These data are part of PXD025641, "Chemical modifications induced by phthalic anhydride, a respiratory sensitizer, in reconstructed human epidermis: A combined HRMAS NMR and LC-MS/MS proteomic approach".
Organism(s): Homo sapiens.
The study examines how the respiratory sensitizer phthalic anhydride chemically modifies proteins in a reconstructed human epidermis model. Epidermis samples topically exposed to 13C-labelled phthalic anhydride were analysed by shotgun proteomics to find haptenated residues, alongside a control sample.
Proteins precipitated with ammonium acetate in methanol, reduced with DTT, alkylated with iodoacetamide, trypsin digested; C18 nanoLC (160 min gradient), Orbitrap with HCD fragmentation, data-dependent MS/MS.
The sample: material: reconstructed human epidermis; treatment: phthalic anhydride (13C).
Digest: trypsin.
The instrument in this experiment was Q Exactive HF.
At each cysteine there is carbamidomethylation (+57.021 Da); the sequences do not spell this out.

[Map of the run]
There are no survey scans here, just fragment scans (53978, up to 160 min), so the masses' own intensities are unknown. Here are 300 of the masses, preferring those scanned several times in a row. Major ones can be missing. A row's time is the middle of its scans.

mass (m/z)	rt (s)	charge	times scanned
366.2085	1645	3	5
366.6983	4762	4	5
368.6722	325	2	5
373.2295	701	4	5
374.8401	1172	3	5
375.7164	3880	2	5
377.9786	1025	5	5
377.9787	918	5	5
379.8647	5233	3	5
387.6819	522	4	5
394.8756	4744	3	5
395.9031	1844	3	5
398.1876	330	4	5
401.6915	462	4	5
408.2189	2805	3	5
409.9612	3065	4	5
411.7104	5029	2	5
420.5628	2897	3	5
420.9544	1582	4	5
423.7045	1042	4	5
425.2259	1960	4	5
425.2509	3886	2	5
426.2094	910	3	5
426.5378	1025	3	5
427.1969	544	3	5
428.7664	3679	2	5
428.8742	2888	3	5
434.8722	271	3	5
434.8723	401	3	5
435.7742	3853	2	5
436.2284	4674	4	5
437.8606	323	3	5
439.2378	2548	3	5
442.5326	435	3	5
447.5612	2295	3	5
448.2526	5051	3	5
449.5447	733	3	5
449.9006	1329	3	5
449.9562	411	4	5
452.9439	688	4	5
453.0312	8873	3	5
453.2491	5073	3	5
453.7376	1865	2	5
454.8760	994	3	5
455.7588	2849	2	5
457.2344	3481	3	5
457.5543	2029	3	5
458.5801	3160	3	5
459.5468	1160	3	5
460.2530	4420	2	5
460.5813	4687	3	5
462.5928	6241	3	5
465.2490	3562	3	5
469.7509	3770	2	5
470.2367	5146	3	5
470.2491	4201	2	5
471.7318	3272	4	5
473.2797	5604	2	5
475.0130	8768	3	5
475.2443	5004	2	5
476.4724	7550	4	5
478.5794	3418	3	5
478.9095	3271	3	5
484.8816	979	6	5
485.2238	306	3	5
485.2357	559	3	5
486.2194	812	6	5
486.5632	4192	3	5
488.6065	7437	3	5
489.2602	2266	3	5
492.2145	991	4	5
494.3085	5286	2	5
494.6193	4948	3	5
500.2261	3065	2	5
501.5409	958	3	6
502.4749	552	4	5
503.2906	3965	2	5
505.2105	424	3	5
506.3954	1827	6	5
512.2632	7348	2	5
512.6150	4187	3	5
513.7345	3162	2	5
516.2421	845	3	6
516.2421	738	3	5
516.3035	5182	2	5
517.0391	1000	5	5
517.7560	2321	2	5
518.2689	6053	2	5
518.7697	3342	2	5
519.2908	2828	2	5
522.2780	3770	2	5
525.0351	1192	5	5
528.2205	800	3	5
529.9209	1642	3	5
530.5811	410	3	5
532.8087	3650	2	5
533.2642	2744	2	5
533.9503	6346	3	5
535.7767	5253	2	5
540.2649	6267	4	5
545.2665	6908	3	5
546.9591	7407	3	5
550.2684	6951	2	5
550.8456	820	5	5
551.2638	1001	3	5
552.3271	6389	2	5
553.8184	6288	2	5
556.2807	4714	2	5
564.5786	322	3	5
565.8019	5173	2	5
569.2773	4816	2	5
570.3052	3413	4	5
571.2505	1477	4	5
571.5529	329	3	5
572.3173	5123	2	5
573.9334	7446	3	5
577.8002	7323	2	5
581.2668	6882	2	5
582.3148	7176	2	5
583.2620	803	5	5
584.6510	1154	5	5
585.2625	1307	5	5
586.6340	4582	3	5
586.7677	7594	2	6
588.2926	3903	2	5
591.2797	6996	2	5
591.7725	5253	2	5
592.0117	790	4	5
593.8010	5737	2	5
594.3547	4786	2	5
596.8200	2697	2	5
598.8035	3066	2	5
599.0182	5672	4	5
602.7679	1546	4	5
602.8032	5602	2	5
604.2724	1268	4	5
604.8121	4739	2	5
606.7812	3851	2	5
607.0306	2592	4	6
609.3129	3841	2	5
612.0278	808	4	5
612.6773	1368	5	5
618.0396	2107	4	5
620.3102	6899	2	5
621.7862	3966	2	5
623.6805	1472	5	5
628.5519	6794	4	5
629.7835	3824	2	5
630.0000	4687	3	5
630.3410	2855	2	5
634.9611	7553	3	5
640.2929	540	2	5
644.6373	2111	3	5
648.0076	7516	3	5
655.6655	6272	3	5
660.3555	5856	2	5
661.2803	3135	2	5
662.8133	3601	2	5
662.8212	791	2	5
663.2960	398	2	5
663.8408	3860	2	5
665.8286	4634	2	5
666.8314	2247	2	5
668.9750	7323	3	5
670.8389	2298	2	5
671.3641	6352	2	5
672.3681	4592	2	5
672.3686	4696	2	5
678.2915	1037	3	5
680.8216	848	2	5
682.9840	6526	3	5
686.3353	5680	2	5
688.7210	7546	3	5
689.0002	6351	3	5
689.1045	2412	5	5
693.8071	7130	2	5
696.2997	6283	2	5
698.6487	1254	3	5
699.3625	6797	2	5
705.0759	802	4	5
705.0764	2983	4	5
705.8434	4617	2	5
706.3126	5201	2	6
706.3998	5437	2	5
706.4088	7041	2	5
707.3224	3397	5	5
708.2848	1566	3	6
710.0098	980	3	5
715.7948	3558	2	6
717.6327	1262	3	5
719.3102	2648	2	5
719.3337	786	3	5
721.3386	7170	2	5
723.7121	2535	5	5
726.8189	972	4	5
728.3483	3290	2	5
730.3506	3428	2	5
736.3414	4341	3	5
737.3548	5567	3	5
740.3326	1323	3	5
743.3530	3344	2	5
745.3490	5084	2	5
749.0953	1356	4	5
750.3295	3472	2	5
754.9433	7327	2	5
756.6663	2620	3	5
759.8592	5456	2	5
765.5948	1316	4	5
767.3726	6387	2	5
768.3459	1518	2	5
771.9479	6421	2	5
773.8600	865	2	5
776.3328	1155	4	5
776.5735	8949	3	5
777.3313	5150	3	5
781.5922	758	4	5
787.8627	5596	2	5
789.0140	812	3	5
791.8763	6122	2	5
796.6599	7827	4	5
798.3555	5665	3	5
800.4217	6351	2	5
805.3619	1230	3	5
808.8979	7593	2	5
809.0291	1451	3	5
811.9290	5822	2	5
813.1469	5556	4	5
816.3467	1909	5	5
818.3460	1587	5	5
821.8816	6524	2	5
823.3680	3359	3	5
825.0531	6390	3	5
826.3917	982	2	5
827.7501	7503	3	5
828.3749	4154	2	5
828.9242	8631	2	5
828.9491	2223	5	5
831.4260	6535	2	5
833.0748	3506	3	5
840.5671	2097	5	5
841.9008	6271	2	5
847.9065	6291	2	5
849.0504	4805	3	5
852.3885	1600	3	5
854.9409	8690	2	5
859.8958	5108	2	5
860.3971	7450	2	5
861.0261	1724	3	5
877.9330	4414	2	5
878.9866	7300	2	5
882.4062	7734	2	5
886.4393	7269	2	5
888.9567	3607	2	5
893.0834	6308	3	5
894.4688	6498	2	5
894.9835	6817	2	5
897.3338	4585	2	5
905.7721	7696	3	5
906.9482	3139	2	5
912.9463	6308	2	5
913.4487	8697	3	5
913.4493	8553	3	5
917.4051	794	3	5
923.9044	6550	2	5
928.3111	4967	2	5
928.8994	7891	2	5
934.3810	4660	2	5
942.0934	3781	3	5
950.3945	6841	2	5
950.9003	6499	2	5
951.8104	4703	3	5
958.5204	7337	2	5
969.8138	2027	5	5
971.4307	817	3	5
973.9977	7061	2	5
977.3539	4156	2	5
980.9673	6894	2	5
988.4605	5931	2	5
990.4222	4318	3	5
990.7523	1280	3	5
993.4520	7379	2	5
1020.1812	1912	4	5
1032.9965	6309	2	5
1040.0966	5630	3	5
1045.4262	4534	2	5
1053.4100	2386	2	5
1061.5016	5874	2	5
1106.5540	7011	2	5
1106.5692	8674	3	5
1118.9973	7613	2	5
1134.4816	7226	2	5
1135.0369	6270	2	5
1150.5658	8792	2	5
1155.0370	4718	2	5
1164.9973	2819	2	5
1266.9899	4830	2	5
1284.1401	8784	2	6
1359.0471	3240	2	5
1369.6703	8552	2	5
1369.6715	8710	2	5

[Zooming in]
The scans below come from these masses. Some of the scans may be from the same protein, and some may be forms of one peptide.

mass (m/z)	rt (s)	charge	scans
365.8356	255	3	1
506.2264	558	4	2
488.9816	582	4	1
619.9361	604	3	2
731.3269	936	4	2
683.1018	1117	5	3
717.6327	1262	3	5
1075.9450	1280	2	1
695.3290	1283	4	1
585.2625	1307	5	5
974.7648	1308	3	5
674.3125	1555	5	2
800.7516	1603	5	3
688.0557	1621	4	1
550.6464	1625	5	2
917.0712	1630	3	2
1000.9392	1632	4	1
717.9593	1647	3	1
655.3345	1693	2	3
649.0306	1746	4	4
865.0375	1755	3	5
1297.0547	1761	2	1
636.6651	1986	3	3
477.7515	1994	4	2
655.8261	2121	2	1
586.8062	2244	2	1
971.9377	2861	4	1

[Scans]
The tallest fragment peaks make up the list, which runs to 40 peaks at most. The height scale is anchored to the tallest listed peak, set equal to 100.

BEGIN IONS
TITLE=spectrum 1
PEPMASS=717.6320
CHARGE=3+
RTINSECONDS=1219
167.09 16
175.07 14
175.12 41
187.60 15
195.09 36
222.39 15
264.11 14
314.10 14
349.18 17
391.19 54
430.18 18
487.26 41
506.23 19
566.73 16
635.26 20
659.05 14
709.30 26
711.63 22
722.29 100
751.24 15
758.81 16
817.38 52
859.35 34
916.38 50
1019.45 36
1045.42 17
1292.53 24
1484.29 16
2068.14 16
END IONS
First choice: RGSSVSQDSDSEGHSEDSER
Estimated confidence: 0.99
Competing matches: none
From: Filaggrin (FLG, P20930)
Ion assignments: internal GH-CO (167.09) | internal SS (175.07) | y1 (175.12) | internal GH (195.09) | y3 (391.19) | y7^2+ (430.18) | b5 (487.26) | y10^2+ (566.73) | y5 (635.26) | precursor-H2O^3+ (711.63) | y6 (722.29) | b15^2+ (758.81) | b8 (817.38) | y7 (859.35) | y8 (916.38) | b10 (1019.45) | y9 (1045.42) | b13 (1292.53)

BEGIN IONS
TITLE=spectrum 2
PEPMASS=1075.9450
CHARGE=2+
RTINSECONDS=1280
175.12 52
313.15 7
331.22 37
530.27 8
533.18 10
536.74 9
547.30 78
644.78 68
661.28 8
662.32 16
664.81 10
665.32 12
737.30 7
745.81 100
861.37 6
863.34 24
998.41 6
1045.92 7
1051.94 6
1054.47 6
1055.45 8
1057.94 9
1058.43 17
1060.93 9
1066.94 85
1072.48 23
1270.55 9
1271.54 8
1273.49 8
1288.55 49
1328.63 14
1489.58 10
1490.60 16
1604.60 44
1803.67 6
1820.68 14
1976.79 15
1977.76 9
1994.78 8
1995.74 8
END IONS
First choice: GSSVSQDSDSEGHSEDSERR
Estimated confidence: 0.90
Competing matches: none
From: Filaggrin (FLG, P20930)
Ion assignments: y1 (175.12) | b4-H2O (313.15) | y2 (331.22) | y4-NH3 (530.27) | y4 (547.30) | y11^2+ (644.78) | b7 (661.28) | y5 (662.32) | y13-NH3^2+ (737.30) | y13^2+ (745.81) | y7-NH3 (861.37) | b9 (863.34) | y9-H2O (1054.47) | y9-NH3 (1055.45) | precursor-H2O^2+ (1066.94) | y9 (1072.48) | y11-H2O (1270.55) | y11-NH3 (1271.54) | b13 (1273.49) | y11 (1288.55) | b15 (1489.58) | b16 (1604.60) | b18 (1820.68) | b19 (1976.79)

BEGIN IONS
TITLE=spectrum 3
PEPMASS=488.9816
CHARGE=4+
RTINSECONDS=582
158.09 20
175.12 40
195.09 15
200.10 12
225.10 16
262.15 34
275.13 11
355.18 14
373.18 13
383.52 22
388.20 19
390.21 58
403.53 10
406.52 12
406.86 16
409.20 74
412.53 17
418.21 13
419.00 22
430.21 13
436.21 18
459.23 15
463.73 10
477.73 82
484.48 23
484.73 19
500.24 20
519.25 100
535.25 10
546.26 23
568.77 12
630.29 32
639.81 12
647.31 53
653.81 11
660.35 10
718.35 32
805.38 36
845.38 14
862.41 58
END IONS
First choice: RSGSASR[Deamidated]NHHGSAQEQSR
Estimated confidence: 0.85
Competing matches: RSGSASRN[Deamidated]HHGSAQEQSR, probability 0.15
From: Filaggrin (FLG, P20930)
Ion assignments under the best match: y1-NH3 (158.09) | y1 (175.12) | internal HG (195.09) | internal AQ (200.10) | y2 (262.15) | internal HH (275.13) | y3-NH3 (373.18) | b11^3+ (383.52) | b4 (388.20) | y3 (390.21) | b8^2+ (409.20) | b12^3+ (412.53) | internal ASR[Deamidated]N (430.21) | b13^3+ (436.21) | b5 (459.23) | b9^2+ (477.73) | precursor-H2O^4+ (484.48) | precursor-NH3^4+ (484.73) | y9^2+ (500.24) | y4 (519.25) | b6 (546.26) | y10^2+ (568.77) | y5-NH3 (630.29) | y5 (647.31) | b13^2+ (653.81) | y6 (718.35) | y7 (805.38) | y8-NH3 (845.38) | y8 (862.41)

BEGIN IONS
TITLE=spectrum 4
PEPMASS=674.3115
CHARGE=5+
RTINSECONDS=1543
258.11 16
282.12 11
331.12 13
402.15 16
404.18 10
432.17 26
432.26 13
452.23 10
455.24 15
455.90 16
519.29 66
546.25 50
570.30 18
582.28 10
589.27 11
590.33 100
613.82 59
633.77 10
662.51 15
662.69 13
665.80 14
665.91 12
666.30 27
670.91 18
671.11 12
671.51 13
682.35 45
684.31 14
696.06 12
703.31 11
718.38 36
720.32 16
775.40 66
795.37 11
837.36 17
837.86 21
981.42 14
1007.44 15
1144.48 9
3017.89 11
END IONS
First choice: SSAGERHGSHHQ[Deamidated]QSADSSRHSGIGHGQASSAVR at M+1
Estimated confidence: 0.45
Competing matches: SSAGERHGSHHQQ[Deamidated]SADSSRHSGIGHGQASSAVR at M+1, probability 0.40; SSAGERHGSHHQQSADSSRHSGIGHGQASSAVR at M+2, probability 0.05
From: Filaggrin (FLG, P20930)
Ion assignments under the best match: internal Q[Deamidated]Q (258.11) | internal HGS (282.12) | a5 (404.18) | b5 (432.17) | y4 (432.26) | y14^3+ (455.24) | y5 (519.29) | y12^2+ (570.30) | y6 (590.33) | y13^2+ (613.82) | y14^2+ (682.35) | y7 (718.38) | y8 (775.40) | b16^2+ (837.36) | b16^2+ iso1 (837.86)

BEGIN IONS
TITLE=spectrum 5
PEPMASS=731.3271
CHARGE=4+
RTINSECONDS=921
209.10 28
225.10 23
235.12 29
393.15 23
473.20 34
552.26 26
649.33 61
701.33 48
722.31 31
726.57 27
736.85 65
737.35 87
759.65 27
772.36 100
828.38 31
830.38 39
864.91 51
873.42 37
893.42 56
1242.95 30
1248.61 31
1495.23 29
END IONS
First choice: QSGTHHAENSSGGQAASSHEQARSSAGER at M+1
Estimated confidence: 0.55
Competing matches: none
From: Filaggrin (FLG, P20930), if the peptide is right
Ion assignments: internal HA (209.10) | internal SH (225.10) | b9-NH3^2+ (473.20) | y13^2+ (701.33) | precursor-H2O^4+ (726.57) | y14^2+ (736.85) | y14^2+ iso1 (737.35) | y15^2+ (772.36) | y17^2+ (864.91) | y18^2+ (893.42)

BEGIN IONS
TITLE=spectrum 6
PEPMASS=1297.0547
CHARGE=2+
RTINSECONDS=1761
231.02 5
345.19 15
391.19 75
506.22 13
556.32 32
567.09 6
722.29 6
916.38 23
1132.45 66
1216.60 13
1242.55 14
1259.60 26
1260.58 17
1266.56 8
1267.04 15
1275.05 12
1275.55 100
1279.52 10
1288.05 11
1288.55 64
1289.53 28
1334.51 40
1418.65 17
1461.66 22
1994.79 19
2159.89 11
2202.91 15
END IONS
First choice: TSRPR[Deamidated]GSSVSQDSDSEGHSEDSER
Estimated confidence: 0.35
Competing matches: TSR[Deamidated]PRGSSVSQDSDSEGHSEDSER, probability 0.05
From: Filaggrin (FLG, P20930), if the peptide is right
Ion assignments under the best match: b3 (345.19) | y3 (391.19) | y4 (506.22) | y6 (722.29) | y8 (916.38) | y10 (1132.45) | b12 (1259.60) | precursor-H2O^2+ (1288.05) | precursor-NH3^2+ (1288.55) | y12 (1334.51) | b14 (1461.66) | y19 (1994.79) | b21 (2202.91)

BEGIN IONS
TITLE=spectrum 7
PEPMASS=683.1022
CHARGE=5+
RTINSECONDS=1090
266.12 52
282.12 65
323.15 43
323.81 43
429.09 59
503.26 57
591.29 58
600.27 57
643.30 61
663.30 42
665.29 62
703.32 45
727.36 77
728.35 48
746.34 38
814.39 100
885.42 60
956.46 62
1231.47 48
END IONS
First choice: AGHGHSAESSRQSGTHHAEN[Deamidated]SSGGQAASSHEQAR
Estimated confidence: 0.25
Competing matches: AGHGHSAESSRQSGTHHAENSSGGQAASSHEQAR at M+1, probability 0.15; AGHGHSAESSRQSGTHHAENSSGGQ[Deamidated]AASSHEQAR, probability 0.10; AGHGHSAESSRQ[Deamidated]SGTHHAENSSGGQAASSHEQAR, probability 0.10
From: Filaggrin (FLG, P20930), if the peptide is right
Ion assignments under the best match: b3 (266.12) | internal GHS (282.12) | b4 (323.15) | y4 (503.26) | b7-H2O (600.27) | y13^2+ (643.30) | y6 (727.36) | y7 (814.39) | y8 (885.42) | y9 (956.46)

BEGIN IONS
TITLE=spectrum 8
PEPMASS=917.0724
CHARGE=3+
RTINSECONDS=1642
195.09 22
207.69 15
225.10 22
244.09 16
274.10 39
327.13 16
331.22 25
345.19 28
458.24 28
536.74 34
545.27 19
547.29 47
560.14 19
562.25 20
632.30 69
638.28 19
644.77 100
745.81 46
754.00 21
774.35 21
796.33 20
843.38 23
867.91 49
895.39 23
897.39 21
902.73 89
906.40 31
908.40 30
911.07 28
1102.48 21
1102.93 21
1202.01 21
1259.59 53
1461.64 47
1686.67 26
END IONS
First choice: TSRPRGSSVSQDSDSEGHSEDSERR at M+1
Estimated confidence: 0.50
Competing matches: TSRPRGSSVSQ[Deamidated]DSDSEGHSEDSERR, probability 0.40
From: Filaggrin (FLG, P20930)
Ion assignments under the best match: internal SEG (274.10) | y2 (331.22) | b3 (345.19) | y9^2+ (536.74) | y4 (547.29) | y11^2+ (644.77) | y13^2+ (745.81) | b15^2+ (774.35) | precursor-NH3^3+ (911.07)

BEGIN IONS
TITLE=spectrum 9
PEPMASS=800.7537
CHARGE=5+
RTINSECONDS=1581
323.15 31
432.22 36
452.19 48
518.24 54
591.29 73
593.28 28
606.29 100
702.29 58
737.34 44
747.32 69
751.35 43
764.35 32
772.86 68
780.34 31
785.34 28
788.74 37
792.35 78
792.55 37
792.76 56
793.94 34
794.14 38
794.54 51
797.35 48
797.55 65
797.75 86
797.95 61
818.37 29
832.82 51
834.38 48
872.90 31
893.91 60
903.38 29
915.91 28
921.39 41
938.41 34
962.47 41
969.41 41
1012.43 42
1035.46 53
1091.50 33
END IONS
First choice: AGHGHSAESSRQSGTHHAENSSGGQAASSHEQ[Deamidated]ARSSAGER at M+1
Estimated confidence: 0.75
Competing matches: none
From: Filaggrin (FLG, P20930), if the peptide is right
Ion assignments: b4 (323.15) | y4 (432.22) | b10-H2O^2+ (452.19) | y6 (606.29) | y14^2+ (737.34) | b8 (747.32) | y15-NH3^2+ (764.35) | y15^2+ (772.86) | b16-H2O^2+ (785.34) | y18^2+ (893.91) | b10-H2O (903.38) | b10 (921.39) | y9 (962.47) | y10 (1091.50)

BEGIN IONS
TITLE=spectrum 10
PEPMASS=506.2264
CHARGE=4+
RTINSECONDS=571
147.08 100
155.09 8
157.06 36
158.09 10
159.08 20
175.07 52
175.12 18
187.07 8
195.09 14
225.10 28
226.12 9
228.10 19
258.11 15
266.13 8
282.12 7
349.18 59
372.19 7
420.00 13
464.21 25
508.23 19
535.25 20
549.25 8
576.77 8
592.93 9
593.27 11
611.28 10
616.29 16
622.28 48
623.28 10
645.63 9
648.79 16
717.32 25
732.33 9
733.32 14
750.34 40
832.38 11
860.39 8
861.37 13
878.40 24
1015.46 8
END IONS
First choice: SSAGER[Deamidated]HGSHHQQSADSSR
Estimated confidence: 0.80
Competing matches: SSAGERHGSHHQQSADSSR at M+1, probability 0.05
From: Filaggrin (FLG, P20930)
Ion assignments under the best match: a2 (147.08) | b2-H2O (157.06) | y1-NH3 (158.09) | internal SA (159.08) | b2 (175.07) | y1 (175.12) | internal GE (187.07) | internal HG (195.09) | internal SH (225.10) | b3-H2O (228.10) | internal AGE (258.11) | internal HQ (266.13) | internal HGS (282.12) | y3 (349.18) | y4 (464.21) | y9^2+ (508.23) | y5 (535.25) | y10^2+ (576.77) | y16^3+ (592.93) | y16^3+ iso1 (593.27) | y11-H2O^2+ (611.28) | y6 (622.28) | y18^3+ (645.63) | y12^2+ (648.79) | y13^2+ (717.32) | y7-H2O (732.33) | y7-NH3 (733.32) | y7 (750.34) | y15^2+ (860.39) | y8-NH3 (861.37) | y8 (878.40) | y9 (1015.46)

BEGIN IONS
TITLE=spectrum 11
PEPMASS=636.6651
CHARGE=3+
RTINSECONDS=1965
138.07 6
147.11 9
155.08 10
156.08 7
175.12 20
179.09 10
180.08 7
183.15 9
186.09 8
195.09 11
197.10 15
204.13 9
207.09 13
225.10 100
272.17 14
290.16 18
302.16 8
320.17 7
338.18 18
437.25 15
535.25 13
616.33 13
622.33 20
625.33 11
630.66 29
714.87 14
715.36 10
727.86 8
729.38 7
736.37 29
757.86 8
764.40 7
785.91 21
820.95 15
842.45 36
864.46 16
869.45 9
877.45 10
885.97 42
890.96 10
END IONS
First choice: HSLVGQGQSSGPRTSR[Deamidated]PR
Estimated confidence: 0.25
Competing matches: HSLVGQGQSSGPR[Deamidated]TSRPR, probability 0.10
From: Filaggrin (FLG, P20930), if the peptide is right
Ion assignments under the best match: internal GP (155.08) | y1 (175.12) | internal GQ (186.09) | a2 (197.10) | b2-H2O (207.09) | b2 (225.10) | y2 (272.17) | b3-H2O (320.17) | b3 (338.18) | b4 (437.25) | b6 (622.33) | precursor-H2O^3+ (630.66) | y14-NH3^2+ (727.86) | y14^2+ (736.37) | y15^2+ (785.91) | y16^2+ (842.45) | y17-NH3^2+ (877.45) | y17^2+ (885.97)

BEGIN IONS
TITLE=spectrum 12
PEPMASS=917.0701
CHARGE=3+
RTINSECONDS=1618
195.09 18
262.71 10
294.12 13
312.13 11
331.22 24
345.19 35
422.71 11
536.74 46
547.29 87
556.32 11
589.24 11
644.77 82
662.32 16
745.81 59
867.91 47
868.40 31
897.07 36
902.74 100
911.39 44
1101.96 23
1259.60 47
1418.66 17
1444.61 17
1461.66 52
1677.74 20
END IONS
Compared with scan 2, this peptide measures about 598.31 Da heavier. Recurring here: scan 2's y2, y4, y5, y11^2+ and y13^2+. Shifted by that mass: scan 2's b7 to 1259.60 (b12 here), b9 to 1461.66 (b14 here).
First choice: TSRPR[Deamidated]GSSVSQDSDSEGHSEDSERR
Estimated confidence: 0.65
Competing matches: TSR[Deamidated]PRGSSVSQDSDSEGHSEDSERR, probability 0.25
From: Filaggrin (FLG, P20930)
Ion assignments under the best match: internal GH (195.09) | y2 (331.22) | b3 (345.19) | y9^2+ (536.74) | y4 (547.29) | y11^2+ (644.77) | y5 (662.32) | y13^2+ (745.81) | precursor-NH3^3+ (911.39) | b21^2+ (1101.96) | b12 (1259.60) | b14-NH3 (1444.61) | b14 (1461.66) | b16 (1677.74)

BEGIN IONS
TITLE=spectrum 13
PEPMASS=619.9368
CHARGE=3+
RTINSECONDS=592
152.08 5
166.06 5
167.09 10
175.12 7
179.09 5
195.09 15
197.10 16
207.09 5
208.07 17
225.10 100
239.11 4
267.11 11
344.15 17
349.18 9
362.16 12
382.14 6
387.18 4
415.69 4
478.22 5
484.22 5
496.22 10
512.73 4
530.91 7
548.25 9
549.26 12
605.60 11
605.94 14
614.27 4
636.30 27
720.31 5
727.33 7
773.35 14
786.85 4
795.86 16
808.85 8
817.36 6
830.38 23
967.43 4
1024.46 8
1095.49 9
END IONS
First choice: SHHEDR[Deamidated]AGHGHSAESSR
Estimated confidence: 0.90
Competing matches: none
From: Filaggrin (FLG, P20930)
Ion assignments: internal GH-CO (167.09) | y1 (175.12) | internal GH (195.09) | a2 (197.10) | b2-H2O (207.09) | b2 (225.10) | internal HE-CO (239.11) | internal HE (267.11) | b3-H2O (344.15) | y3 (349.18) | b3 (362.16) | internal HED (382.14) | y7^2+ (387.18) | y8^2+ (415.69) | y9^2+ (484.22) | y10^2+ (512.73) | y11^2+ (548.25) | y5 (549.26) | precursor-NH3^3+ (614.27) | y6 (636.30) | y7 (773.35) | y15-NH3^2+ (808.85) | y15^2+ (817.36) | y8 (830.38) | y9 (967.43) | y10 (1024.46) | y11 (1095.49)

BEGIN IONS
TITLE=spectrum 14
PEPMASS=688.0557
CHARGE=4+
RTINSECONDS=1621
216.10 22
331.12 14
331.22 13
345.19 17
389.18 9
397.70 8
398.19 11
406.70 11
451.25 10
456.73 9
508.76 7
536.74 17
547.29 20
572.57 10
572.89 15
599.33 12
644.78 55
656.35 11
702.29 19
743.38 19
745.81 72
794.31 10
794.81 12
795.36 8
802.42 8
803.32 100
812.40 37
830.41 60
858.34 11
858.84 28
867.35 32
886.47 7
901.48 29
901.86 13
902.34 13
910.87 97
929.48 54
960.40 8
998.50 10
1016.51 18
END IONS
Relative to scan 2, this peptide measures about 598.32 Da heavier. Shared peaks include that scan's y2, y4, y11^2+ and y13^2+.
First choice: TSRPR[Deamidated]GSSVSQDSDSEGHSEDSERR
Estimated confidence: 0.85
Competing matches: none
From: Filaggrin (FLG, P20930)
Ion assignments: internal SQ (216.10) | internal SQD (331.12) | y2 (331.22) | b3 (345.19) | b8-H2O^2+ (406.70) | b9-NH3^2+ (456.73) | b10^2+ (508.76) | y9^2+ (536.74) | y4 (547.29) | b5 (599.33) | y11^2+ (644.78) | b6 (656.35) | y12^2+ (702.29) | b7 (743.38) | y13^2+ (745.81) | y14-H2O^2+ (794.31) | y14-NH3^2+ (794.81) | a8 (802.42) | y14^2+ (803.32) | b8-H2O (812.40) | b8 (830.41) | y15-H2O^2+ (858.34) | y15-NH3^2+ (858.84) | y15^2+ (867.35) | a9 (901.48) | y16-H2O^2+ (901.86) | y16^2+ (910.87) | b9 (929.48) | y17^2+ (960.40) | b10-H2O (998.50) | b10 (1016.51)

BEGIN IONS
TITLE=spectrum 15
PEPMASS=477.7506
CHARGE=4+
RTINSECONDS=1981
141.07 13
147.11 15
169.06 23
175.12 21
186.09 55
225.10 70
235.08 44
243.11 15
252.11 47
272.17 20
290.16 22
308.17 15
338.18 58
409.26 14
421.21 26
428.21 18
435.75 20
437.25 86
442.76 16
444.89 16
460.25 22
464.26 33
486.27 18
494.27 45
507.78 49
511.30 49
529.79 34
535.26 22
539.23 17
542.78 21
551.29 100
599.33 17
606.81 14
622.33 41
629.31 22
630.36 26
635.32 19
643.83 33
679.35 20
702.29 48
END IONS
First choice: HSLVGQGQSSGPR[Deamidated]TSRPR
Estimated confidence: 0.60
Competing matches: HSLVGQGQSSGPRTSR[Deamidated]PR, probability 0.30
From: Filaggrin (FLG, P20930)
Ion assignments under the best match: y1 (175.12) | internal GQ (186.09) | b2 (225.10) | internal GQG (243.11) | y2 (272.17) | b3 (338.18) | a4 (409.26) | y7^2+ (435.75) | b4 (437.25) | y8^2+ (464.26) | b5 (494.27) | y9^2+ (507.78) | y10-NH3^2+ (542.78) | y10^2+ (551.29) | y5-NH3 (599.33) | y11-NH3^2+ (606.81) | b6 (622.33) | y12-NH3^2+ (635.32) | y12^2+ (643.83) | b7 (679.35)

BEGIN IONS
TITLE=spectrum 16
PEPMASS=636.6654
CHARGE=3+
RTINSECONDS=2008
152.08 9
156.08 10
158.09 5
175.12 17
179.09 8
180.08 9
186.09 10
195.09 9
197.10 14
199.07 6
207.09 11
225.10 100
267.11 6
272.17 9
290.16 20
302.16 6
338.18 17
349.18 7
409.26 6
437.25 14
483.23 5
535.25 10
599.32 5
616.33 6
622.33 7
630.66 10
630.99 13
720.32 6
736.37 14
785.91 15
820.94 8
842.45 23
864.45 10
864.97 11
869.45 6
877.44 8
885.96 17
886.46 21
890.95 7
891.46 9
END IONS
First choice: HSLVGQGQSSGPRTSR[Deamidated]PR
Estimated confidence: 0.50
Competing matches: HSLVGQGQSSGPR[Deamidated]TSRPR, probability 0.35
From: Filaggrin (FLG, P20930)
Ion assignments under the best match: y1-NH3 (158.09) | y1 (175.12) | internal GQ (186.09) | a2 (197.10) | b2-H2O (207.09) | b2 (225.10) | y2 (272.17) | b3 (338.18) | a4 (409.26) | b4 (437.25) | y5-H2O (599.32) | b6 (622.33) | precursor-H2O^3+ (630.66) | precursor-NH3^3+ (630.99) | y14^2+ (736.37) | y15^2+ (785.91) | y16^2+ (842.45) | y17-NH3^2+ (877.44) | y17^2+ (885.96) | y17^2+ iso1 (886.46)

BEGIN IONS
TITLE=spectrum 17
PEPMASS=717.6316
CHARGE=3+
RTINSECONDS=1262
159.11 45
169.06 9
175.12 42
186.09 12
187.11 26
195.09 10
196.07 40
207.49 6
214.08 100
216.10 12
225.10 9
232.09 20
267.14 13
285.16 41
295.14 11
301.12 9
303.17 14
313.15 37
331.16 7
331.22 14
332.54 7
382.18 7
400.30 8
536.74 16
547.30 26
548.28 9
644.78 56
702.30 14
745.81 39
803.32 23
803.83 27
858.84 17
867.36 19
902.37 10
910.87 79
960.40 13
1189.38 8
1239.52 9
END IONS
Same neutral mass as scan 2, in a different charge state and at about the same time. Recurring here: scan 2's y1, y2, y4, y11^2+ and y13^2+.
First choice: GSSVSQDSDSEGHSEDSERR
Estimated confidence: 0.99
Competing matches: none
From: Filaggrin (FLG, P20930)
Ion assignments: internal SV-CO (159.11) | y1 (175.12) | internal SV (187.11) | internal GH (195.09) | b3-H2O (214.08) | internal SQ (216.10) | internal HS (225.10) | b3 (232.09) | a4 (303.17) | b4-H2O (313.15) | b4 (331.16) | y2 (331.22) | y9^2+ (536.74) | y4 (547.30) | y11^2+ (644.78) | y12^2+ (702.30) | y13^2+ (745.81) | y14^2+ (803.32) | y14^2+ iso1 (803.83) | y15-NH3^2+ (858.84) | y15^2+ (867.36) | y16^2+ (910.87) | y17^2+ (960.40)

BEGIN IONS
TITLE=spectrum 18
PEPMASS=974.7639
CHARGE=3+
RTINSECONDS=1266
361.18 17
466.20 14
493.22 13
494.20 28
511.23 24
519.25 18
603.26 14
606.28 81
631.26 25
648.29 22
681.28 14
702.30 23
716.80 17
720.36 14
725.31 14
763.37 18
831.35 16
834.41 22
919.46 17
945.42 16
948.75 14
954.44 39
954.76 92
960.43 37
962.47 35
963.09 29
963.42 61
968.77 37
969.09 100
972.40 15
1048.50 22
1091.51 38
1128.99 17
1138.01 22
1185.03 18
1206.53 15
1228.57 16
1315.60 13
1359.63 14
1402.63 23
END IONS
First choice: QSGTHHAENSSGGQAASSHEQAR[Deamidated]SSAGER
Estimated confidence: 0.40
Competing matches: none
From: Filaggrin (FLG, P20930), if the peptide is right
Ion assignments: y3 (361.18) | internal HEQA (466.20) | b5-H2O (493.22) | b5-NH3 (494.20) | b5 (511.23) | y5 (519.25) | y6 (606.28) | b6-NH3 (631.26) | b6 (648.29) | b14-NH3^2+ (681.28) | b7-NH3 (702.30) | b15-NH3^2+ (716.80) | b15^2+ (725.31) | y7 (763.37) | b8-NH3 (831.35) | y8 (834.41) | y9 (962.47) | precursor-NH3^3+ (969.09) | b20-NH3^2+ (972.40) | y10 (1091.51) | y23-H2O^2+ (1128.99) | y23^2+ (1138.01) | y24^2+ (1206.53) | y11 (1228.57) | y12 (1315.60) | y13 (1402.63)

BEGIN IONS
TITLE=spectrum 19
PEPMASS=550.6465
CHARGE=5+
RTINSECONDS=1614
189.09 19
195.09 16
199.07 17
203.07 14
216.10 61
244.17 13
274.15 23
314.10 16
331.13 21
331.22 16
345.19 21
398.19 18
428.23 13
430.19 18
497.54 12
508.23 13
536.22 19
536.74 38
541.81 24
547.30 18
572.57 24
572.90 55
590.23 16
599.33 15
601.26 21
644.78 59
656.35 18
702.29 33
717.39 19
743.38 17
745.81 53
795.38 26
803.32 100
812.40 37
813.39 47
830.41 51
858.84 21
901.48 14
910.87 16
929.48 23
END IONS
Same neutral mass as scan 14, in a different charge state and at about the same time. The peaks in common include scan 14's y2, y4, y9^2+, y11^2+, y12^2+, y13^2+, y14^2+ and y16^2+.
First choice: TSRPR[Deamidated]GSSVSQDSDSEGHSEDSERR
Estimated confidence: 0.85
Competing matches: none
From: Filaggrin (FLG, P20930)
Ion assignments: b2 (189.09) | internal GH (195.09) | internal DS (203.07) | internal SQ (216.10) | y4^2+ (274.15) | internal SQD (331.13) | y2 (331.22) | b3 (345.19) | y11^3+ (430.19) | y13^3+ (497.54) | y8^2+ (508.23) | y9^2+ (536.74) | y4 (547.30) | b5 (599.33) | y10^2+ (601.26) | y11^2+ (644.78) | b6 (656.35) | y12^2+ (702.29) | b7 (743.38) | y13^2+ (745.81) | y14^2+ (803.32) | b8-H2O (812.40) | b8-NH3 (813.39) | b8 (830.41) | y15-NH3^2+ (858.84) | a9 (901.48) | y16^2+ (910.87) | b9 (929.48)

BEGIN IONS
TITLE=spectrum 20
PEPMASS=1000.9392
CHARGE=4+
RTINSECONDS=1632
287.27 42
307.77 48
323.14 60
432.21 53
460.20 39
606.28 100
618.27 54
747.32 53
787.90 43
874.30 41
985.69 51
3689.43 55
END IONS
First choice: AGHGHSAESSRQSGTHHAEN[Deamidated]SSGGQAASSHEQARSSAGER at M+2
Estimated confidence: 0.30
Competing matches: AGHGHSAESSRQSGTHHAENSSGGQAASSHEQARSSAGER at M+3, probability 0.10; AGHGHSAESSRQSGTHHAENSSGGQ[Deamidated]AASSHEQARSSAGER at M+2, probability 0.05; AGHGHSAESSRQ[Deamidated]SGTHHAENSSGGQAASSHEQARSSAGER at M+2, probability 0.05
From: Filaggrin (FLG, P20930), if the peptide is right
Ion assignments under the best match: b4 (323.14) | b5 (460.20) | y6 (606.28) | b7 (618.27) | b8 (747.32)

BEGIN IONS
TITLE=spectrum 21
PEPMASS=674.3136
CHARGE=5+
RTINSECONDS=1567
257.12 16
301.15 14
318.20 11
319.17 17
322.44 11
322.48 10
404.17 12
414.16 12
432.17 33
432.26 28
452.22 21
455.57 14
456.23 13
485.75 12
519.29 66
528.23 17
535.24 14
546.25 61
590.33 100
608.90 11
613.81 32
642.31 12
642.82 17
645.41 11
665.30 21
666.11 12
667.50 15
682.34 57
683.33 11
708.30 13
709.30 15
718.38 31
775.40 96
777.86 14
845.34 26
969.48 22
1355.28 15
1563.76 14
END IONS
First choice: SSAGERHGSHHQ[Deamidated]QSADSSRHSGIGHGQASSAVR at M+1
Estimated confidence: 0.35
Competing matches: SSAGERHGSHHQQ[Deamidated]SADSSRHSGIGHGQASSAVR at M+1, probability 0.30; SSAGERHGSHHQQSADSSRHSGIGHGQASSAVR at M+2, probability 0.20
From: Filaggrin (FLG, P20930)
Ion assignments under the best match: internal GQA (257.12) | b5-H2O (414.16) | b5 (432.17) | y4 (432.26) | y5 (519.29) | y6 (590.33) | y13^2+ (613.81) | y14^2+ (682.34) | b7-NH3 (708.30) | y7 (718.38) | y8 (775.40) | y10 (969.48)

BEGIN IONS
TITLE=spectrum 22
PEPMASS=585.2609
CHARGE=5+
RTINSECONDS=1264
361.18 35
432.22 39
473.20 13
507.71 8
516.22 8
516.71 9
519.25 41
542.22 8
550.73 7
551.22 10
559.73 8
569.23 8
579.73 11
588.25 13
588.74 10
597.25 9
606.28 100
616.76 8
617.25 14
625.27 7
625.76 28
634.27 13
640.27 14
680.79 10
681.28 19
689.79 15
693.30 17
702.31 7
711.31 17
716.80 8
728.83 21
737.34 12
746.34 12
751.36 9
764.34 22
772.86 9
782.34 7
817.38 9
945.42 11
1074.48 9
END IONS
First choice: QSGTHHAENSSGGQAASSHEQAR[Deamidated]SSAGER
Estimated confidence: 0.40
Competing matches: none
From: Filaggrin (FLG, P20930), if the peptide is right
Ion assignments: y3 (361.18) | y4 (432.22) | b9-NH3^2+ (473.20) | b10-H2O^2+ (516.22) | b10-NH3^2+ (516.71) | y5 (519.25) | b11-H2O^2+ (559.73) | b12-NH3^2+ (588.74) | b12^2+ (597.25) | y6 (606.28) | b13-H2O^2+ (616.76) | b13-NH3^2+ (617.25) | b13^2+ (625.76) | b14-H2O^2+ (680.79) | b14-NH3^2+ (681.28) | b14^2+ (689.79) | y13-NH3^2+ (693.30) | b15-NH3^2+ (716.80) | y14-NH3^2+ (728.83) | y14^2+ (737.34) | y7-NH3 (746.34) | y15-NH3^2+ (764.34) | y15^2+ (772.86) | y8-NH3 (817.38) | y10-NH3 (1074.48)

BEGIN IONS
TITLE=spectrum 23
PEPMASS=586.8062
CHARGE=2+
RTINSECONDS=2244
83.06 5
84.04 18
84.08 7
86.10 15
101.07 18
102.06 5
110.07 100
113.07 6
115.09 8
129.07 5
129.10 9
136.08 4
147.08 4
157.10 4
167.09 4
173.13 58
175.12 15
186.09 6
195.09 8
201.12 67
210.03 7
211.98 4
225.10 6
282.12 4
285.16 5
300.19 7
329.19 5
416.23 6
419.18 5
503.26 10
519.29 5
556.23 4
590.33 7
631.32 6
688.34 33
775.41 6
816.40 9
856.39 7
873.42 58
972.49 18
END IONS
First choice: SLVGQGQSSGPR
Estimated confidence: 0.99
Competing matches: none
From: Filaggrin (FLG, P20930)
Ion assignments: imm. Q-NH3 (84.04) | imm. L/I (86.10) | imm. Q (101.07) | internal VG-CO (129.10) | internal VG (157.10) | a2 (173.13) | y1 (175.12) | internal GQ (186.09) | b2 (201.12) | internal VGQ (285.16) | b3 (300.19) | y3 (329.19) | y4 (416.23) | y5 (503.26) | y6 (631.32) | y7 (688.34) | y8 (816.40) | y9-NH3 (856.39) | y9 (873.42) | y10 (972.49)

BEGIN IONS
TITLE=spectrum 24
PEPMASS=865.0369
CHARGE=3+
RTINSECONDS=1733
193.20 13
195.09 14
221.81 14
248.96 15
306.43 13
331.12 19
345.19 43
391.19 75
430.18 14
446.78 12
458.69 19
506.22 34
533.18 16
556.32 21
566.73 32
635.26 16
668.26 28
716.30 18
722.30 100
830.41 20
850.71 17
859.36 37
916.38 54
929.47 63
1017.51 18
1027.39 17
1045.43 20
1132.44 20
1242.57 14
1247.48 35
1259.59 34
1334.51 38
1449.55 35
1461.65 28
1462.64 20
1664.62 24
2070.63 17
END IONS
Against scan 14, the neutral mass is about 156.10 Da lighter. Shared peaks include scan 14's b3, b8 and b9. Shifted by that mass, divided by the ion's charge: that scan's y4 to 391.19 (y3 here), y9^2+ to 458.69 (y8^2+ here), y11^2+ to 566.73 (y10^2+ here).
First choice: TSRPR[Deamidated]GSSVSQDSDSEGHSEDSER
Estimated confidence: 0.80
Competing matches: TSR[Deamidated]PRGSSVSQDSDSEGHSEDSER, probability 0.10
From: Filaggrin (FLG, P20930)
Ion assignments under the best match: internal GH (195.09) | internal SQD (331.12) | b3 (345.19) | y3 (391.19) | y7^2+ (430.18) | y8^2+ (458.69) | y4 (506.22) | y10^2+ (566.73) | y5 (635.26) | y6 (722.30) | b8 (830.41) | y7 (859.36) | y8 (916.38) | b9 (929.47) | y9-H2O (1027.39) | y9 (1045.43) | y10 (1132.44) | b12-NH3 (1242.57) | y11 (1247.48) | b12 (1259.59) | y12 (1334.51) | y13 (1449.55) | b14 (1461.65) | y15 (1664.62)

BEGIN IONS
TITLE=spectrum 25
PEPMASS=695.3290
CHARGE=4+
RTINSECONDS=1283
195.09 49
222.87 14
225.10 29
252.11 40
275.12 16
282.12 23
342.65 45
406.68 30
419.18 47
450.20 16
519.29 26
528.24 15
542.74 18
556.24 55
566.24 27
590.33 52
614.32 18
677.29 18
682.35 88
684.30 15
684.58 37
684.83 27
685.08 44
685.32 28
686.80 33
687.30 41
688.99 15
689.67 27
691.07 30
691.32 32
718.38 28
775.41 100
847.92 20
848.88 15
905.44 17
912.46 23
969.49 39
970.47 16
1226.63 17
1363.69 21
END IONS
First choice: HGSHHQQSADSSRHSGIGHGQASSAVR
Estimated confidence: 0.99
Competing matches: none
From: Filaggrin (FLG, P20930)
Ion assignments: b2 (195.09) | internal SH (225.10) | internal GHG (252.11) | internal HH (275.12) | b3 (282.12) | b6^2+ (342.65) | b7^2+ (406.68) | b4 (419.18) | b8^2+ (450.20) | y5 (519.29) | a5 (528.24) | b5 (556.24) | b16^3+ (566.24) | y6 (590.33) | y14^2+ (682.35) | b6 (684.30) | precursor-NH3^4+ (691.07) | precursor-NH3^4+ iso1 (691.32) | y7 (718.38) | y8 (775.41) | b16^2+ (848.88) | y9 (912.46) | y10 (969.49) | y13 (1226.63) | y14 (1363.69)

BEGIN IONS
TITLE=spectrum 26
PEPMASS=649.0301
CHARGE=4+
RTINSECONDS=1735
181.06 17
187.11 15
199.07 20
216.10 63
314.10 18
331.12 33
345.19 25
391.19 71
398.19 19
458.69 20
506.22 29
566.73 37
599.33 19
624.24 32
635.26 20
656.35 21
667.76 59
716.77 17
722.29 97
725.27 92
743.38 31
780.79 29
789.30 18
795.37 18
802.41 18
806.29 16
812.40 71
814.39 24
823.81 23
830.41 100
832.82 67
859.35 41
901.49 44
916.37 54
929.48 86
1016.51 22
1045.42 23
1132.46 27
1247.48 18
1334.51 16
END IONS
Against scan 14, the neutral mass is about 156.10 Da lighter. The peaks in common include scan 14's b3, b5, b6, b7, b8, b9 and b10. Moved by the same mass, divided by the ion's charge: that scan's y4 to 391.19 (y3 here), y9^2+ to 458.69 (y8^2+ here), y11^2+ to 566.73 (y10^2+ here), y12^2+ to 624.24 (y11^2+ here), y13^2+ to 667.76 (y12^2+ here).
First choice: TSRPR[Deamidated]GSSVSQDSDSEGHSEDSER
Estimated confidence: 0.90
Competing matches: none
From: Filaggrin (FLG, P20930)
Ion assignments: internal SV (187.11) | internal SQ (216.10) | internal SQD (331.12) | b3 (345.19) | y3 (391.19) | y8^2+ (458.69) | y4 (506.22) | y10^2+ (566.73) | b5 (599.33) | y11^2+ (624.24) | y5 (635.26) | b6 (656.35) | y12^2+ (667.76) | y13-NH3^2+ (716.77) | y6 (722.29) | y13^2+ (725.27) | b7 (743.38) | y14-NH3^2+ (780.79) | y14^2+ (789.30) | b8-H2O (812.40) | y15-H2O^2+ (823.81) | b8 (830.41) | y15^2+ (832.82) | y7 (859.35) | a9 (901.49) | y8 (916.37) | b9 (929.48) | b10 (1016.51) | y9 (1045.42) | y10 (1132.46) | y11 (1247.48) | y12 (1334.51)

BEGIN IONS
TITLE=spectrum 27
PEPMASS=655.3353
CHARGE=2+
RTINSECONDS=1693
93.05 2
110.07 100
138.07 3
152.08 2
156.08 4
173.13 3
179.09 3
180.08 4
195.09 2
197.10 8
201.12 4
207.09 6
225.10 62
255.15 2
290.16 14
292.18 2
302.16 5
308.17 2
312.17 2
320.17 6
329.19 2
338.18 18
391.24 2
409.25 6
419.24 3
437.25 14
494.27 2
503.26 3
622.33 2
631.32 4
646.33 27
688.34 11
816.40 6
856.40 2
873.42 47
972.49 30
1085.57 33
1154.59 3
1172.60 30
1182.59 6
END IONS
Against scan 23, the neutral mass is about 137.06 Da heavier. Recurring here: scan 23's y3, y5, y6, y7, y8, y9 and y10. Shifted by that mass: scan 23's b2 to 338.18 (b3 here), b3 to 437.25 (b4 here).
First choice: HSLVGQGQSSGPR
Estimated confidence: 0.99
Competing matches: none
From: Filaggrin (FLG, P20930)
Ion assignments: imm. H (110.07) | internal SL-CO (173.13) | a2 (197.10) | internal SL (201.12) | b2-H2O (207.09) | b2 (225.10) | y2-NH3 (255.15) | y3-NH3 (312.17) | b3-H2O (320.17) | y3 (329.19) | b3 (338.18) | a4 (409.25) | b4-H2O (419.24) | b4 (437.25) | b5 (494.27) | y5 (503.26) | b6 (622.33) | y6 (631.32) | precursor-H2O^2+ (646.33) | y7 (688.34) | y8 (816.40) | y9-NH3 (856.40) | y9 (873.42) | y10 (972.49) | y11 (1085.57) | y12-H2O (1154.59) | y12 (1172.60)

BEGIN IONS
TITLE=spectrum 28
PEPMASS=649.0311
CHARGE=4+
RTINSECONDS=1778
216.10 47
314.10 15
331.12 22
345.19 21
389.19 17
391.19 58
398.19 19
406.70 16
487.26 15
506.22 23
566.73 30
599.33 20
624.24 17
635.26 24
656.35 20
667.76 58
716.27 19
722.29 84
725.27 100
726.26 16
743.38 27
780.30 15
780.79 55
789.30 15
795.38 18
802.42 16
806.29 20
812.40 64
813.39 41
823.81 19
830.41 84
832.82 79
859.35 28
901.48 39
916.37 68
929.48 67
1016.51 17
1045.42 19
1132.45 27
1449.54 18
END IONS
The same precursor as scan 26. The peaks in common include that scan's y9, y10, y10^2+, y11^2+, y12^2+, y13^2+, y14^2+ and y15^2+.
First choice: TSRPR[Deamidated]GSSVSQDSDSEGHSEDSER
Estimated confidence: 0.90
Competing matches: none
From: Filaggrin (FLG, P20930)
Ion assignments: internal SQ (216.10) | internal SQD (331.12) | b3 (345.19) | y3 (391.19) | b8-H2O^2+ (406.70) | y4 (506.22) | y10^2+ (566.73) | b5 (599.33) | y11^2+ (624.24) | y5 (635.26) | b6 (656.35) | y12^2+ (667.76) | y13-H2O^2+ (716.27) | y6 (722.29) | y13^2+ (725.27) | b7 (743.38) | y14-H2O^2+ (780.30) | y14-NH3^2+ (780.79) | y14^2+ (789.30) | b8-H2O (812.40) | y15-H2O^2+ (823.81) | b8 (830.41) | y15^2+ (832.82) | y7 (859.35) | a9 (901.48) | y8 (916.37) | b9 (929.48) | b10 (1016.51) | y9 (1045.42) | y10 (1132.45) | y13 (1449.54)

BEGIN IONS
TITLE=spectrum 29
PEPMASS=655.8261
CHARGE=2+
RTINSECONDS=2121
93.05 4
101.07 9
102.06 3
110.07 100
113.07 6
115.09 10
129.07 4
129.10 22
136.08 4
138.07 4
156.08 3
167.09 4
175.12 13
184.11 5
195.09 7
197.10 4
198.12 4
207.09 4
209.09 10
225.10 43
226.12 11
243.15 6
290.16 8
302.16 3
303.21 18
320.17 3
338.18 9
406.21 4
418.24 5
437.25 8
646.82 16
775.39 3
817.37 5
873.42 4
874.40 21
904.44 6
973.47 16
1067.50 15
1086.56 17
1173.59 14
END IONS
First choice: HSLVGQGQ[Deamidated]SSGPR
Estimated confidence: 0.50
Competing matches: HSLVGQ[Deamidated]GQSSGPR, probability 0.45
From: Filaggrin (FLG, P20930)
Ion assignments under the best match: imm. Q (101.07) | imm. H (110.07) | y1 (175.12) | a2 (197.10) | b2-H2O (207.09) | b2 (225.10) | b3-H2O (320.17) | b3 (338.18) | b4 (437.25) | precursor-H2O^2+ (646.82) | y8 (817.37) | y9 (874.40) | y10 (973.47) | y11 (1086.56) | y12 (1173.59)

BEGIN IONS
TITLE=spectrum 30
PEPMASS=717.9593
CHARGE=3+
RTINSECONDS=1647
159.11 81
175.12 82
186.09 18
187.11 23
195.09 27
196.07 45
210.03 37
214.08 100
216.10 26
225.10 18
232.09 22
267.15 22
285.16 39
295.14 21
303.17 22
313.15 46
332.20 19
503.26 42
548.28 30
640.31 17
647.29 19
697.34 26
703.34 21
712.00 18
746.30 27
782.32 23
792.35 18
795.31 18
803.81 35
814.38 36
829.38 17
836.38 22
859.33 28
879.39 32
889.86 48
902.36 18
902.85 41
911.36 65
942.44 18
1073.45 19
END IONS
Compared with scan 2, the neutral mass is about 0.98 Da heavier. The peaks in common include scan 2's y1. Moved by the same mass, divided by the ion's charge: that scan's y2 to 332.20, y4 to 548.28, y9 to 1073.45, y13^2+ to 746.30.
First choice: GSSVSQDSDSEGHSEDSER[Deamidated]R
Estimated confidence: 0.90
Competing matches: none
From: Filaggrin (FLG, P20930)
Ion assignments: internal SV-CO (159.11) | y1 (175.12) | internal SV (187.11) | internal GH (195.09) | b3-H2O (214.08) | internal SQ (216.10) | internal HS (225.10) | b3 (232.09) | b4-H2O (313.15) | y2 (332.20) | y4 (548.28) | y13^2+ (746.30) | y6 (792.35) | y14-NH3^2+ (795.31) | y14^2+ (803.81) | y15-NH3^2+ (859.33) | y7 (879.39) | y16-H2O^2+ (902.36) | y16-NH3^2+ (902.85) | y16^2+ (911.36) | y9 (1073.45)

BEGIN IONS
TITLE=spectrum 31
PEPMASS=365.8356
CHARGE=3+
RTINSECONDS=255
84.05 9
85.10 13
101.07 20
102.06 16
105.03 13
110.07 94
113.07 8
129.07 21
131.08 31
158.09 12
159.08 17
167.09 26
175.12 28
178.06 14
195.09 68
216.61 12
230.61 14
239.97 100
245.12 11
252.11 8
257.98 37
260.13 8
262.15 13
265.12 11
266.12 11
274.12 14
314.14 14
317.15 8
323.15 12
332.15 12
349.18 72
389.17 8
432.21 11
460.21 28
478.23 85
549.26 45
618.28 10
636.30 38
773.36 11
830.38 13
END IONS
Against scan 13, this peptide measures about 762.30 Da lighter. The peaks in common include scan 13's y1, y3, y5, y6, y7 and y8. Shifted by that mass: that scan's y10 to 262.15 (y2 here).
First choice: AGHGHSAESSR
Estimated confidence: 0.99
Competing matches: none
From: Filaggrin (FLG, P20930)
Ion assignments: imm. E-H2O (84.05) | a2 (101.07) | imm. E (102.06) | imm. H (110.07) | b2 (129.07) | internal SA-CO (131.08) | y1-NH3 (158.09) | internal SA (159.08) | internal GH-CO (167.09) | y1 (175.12) | internal GH (195.09) | b5^2+ (230.61) | y2-NH3 (245.12) | internal GHG (252.11) | y2 (262.15) | b6-H2O^2+ (265.12) | b3 (266.12) | b6^2+ (274.12) | b4 (323.15) | y3 (349.18) | internal GHGH (389.17) | y4-H2O (460.21) | y4 (478.23) | y5 (549.26) | y6 (636.30) | y7 (773.36) | y8 (830.38)

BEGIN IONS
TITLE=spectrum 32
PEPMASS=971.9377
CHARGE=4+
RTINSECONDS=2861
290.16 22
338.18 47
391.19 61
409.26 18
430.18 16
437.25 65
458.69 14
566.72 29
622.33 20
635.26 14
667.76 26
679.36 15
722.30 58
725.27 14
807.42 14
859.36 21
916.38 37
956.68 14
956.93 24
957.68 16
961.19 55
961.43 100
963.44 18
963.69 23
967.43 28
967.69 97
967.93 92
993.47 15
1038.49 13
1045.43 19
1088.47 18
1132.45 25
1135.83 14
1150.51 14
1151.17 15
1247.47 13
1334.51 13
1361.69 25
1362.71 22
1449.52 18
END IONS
First choice: HSLVGQGQSSGPRTSRPRGSSVSQ[Deamidated]DSDSEGHSEDSER at M+1
Estimated confidence: 0.55
Competing matches: HSLVGQGQSSGPRTSRPRGSSVSQDSDSEGHSEDSER at M+2, probability 0.35
From: Filaggrin (FLG, P20930)
Ion assignments under the best match: b3 (338.18) | y3 (391.19) | a4 (409.26) | y7^2+ (430.18) | b4 (437.25) | y8^2+ (458.69) | y10^2+ (566.72) | b6 (622.33) | y5 (635.26) | y12^2+ (667.76) | b7 (679.36) | y6 (722.30) | y13^2+ (725.27) | b8 (807.42) | y7 (859.36) | y8 (916.38) | precursor-NH3^4+ (967.43) | precursor-NH3^4+ iso1 (967.69) | precursor-NH3^4+ iso2 (967.93) | b11 (1038.49) | y9 (1045.43) | y10 (1132.45) | y11 (1247.47) | y12 (1334.51) | y13 (1449.52)

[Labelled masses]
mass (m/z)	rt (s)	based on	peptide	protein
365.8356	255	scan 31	AGHGHSAESSR	FLG
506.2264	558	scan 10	SSAGER[Deamidated]HGSHHQQSADSSR (uncertain)	FLG
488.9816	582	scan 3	RSGSASR[Deamidated]NHHGSAQEQSR (site uncertain)	FLG
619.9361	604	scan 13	SHHEDR[Deamidated]AGHGHSAESSR	FLG
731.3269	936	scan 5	QSGTHHAENSSGGQAASSHEQARSSAGER at M+1 (uncertain)	FLG, if the peptide is right
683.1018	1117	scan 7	AGHGHSAESSRQSGTHHAEN[Deamidated]SSGGQAASSHEQAR (only a guess)	FLG, if the peptide is right
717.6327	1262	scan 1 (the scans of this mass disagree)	RGSSVSQDSDSEGHSEDSER	FLG
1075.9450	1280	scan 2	GSSVSQDSDSEGHSEDSERR	FLG
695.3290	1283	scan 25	HGSHHQQSADSSRHSGIGHGQASSAVR	FLG
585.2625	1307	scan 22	QSGTHHAENSSGGQAASSHEQAR[Deamidated]SSAGER (only a guess)	FLG, if the peptide is right
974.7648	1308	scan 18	QSGTHHAENSSGGQAASSHEQAR[Deamidated]SSAGER (only a guess)	FLG, if the peptide is right
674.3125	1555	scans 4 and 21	SSAGERHGSHHQ[Deamidated]QSADSSRHSGIGHGQASSAVR at M+1 (uncertain)	FLG
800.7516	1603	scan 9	AGHGHSAESSRQSGTHHAENSSGGQAASSHEQ[Deamidated]ARSSAGER at M+1 (uncertain)	FLG, if the peptide is right
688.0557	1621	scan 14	TSRPR[Deamidated]GSSVSQDSDSEGHSEDSERR	FLG
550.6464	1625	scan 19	TSRPR[Deamidated]GSSVSQDSDSEGHSEDSERR	FLG
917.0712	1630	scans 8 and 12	TSRPR[Deamidated]GSSVSQDSDSEGHSEDSERR (site uncertain)	FLG
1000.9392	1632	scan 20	AGHGHSAESSRQSGTHHAEN[Deamidated]SSGGQAASSHEQARSSAGER at M+2 (only a guess)	FLG, if the peptide is right
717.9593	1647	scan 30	GSSVSQDSDSEGHSEDSER[Deamidated]R	FLG
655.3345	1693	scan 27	HSLVGQGQSSGPR	FLG
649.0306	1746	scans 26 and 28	TSRPR[Deamidated]GSSVSQDSDSEGHSEDSER	FLG
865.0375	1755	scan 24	TSRPR[Deamidated]GSSVSQDSDSEGHSEDSER (site uncertain)	FLG
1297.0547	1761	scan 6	TSRPR[Deamidated]GSSVSQDSDSEGHSEDSER (only a guess)	FLG, if the peptide is right
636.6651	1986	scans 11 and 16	HSLVGQGQSSGPRTSR[Deamidated]PR (site uncertain)	FLG
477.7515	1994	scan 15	HSLVGQGQSSGPR[Deamidated]TSRPR (site uncertain)	FLG
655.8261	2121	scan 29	HSLVGQGQ[Deamidated]SSGPR (site uncertain)	FLG
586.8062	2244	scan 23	SLVGQGQSSGPR	FLG
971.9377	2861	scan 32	HSLVGQGQSSGPRTSRPRGSSVSQ[Deamidated]DSDSEGHSEDSER at M+1 (uncertain)	FLG

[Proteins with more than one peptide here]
- Scans 1, 2, 3, 4, 8, 10, 12, 13, 14, 15, 16, 17, 19, 21, 23, 24, 25, 26, 27, 28, 29, 30, 31 and 32: 14 peptides of Filaggrin (FLG, P20930). These scans cover residues 2222-2276, 2284-2300 and 2324-2356 of its 4061 residues. Scans 5, 6, 7, 9, 11, 18, 20 and 22 may belong here too.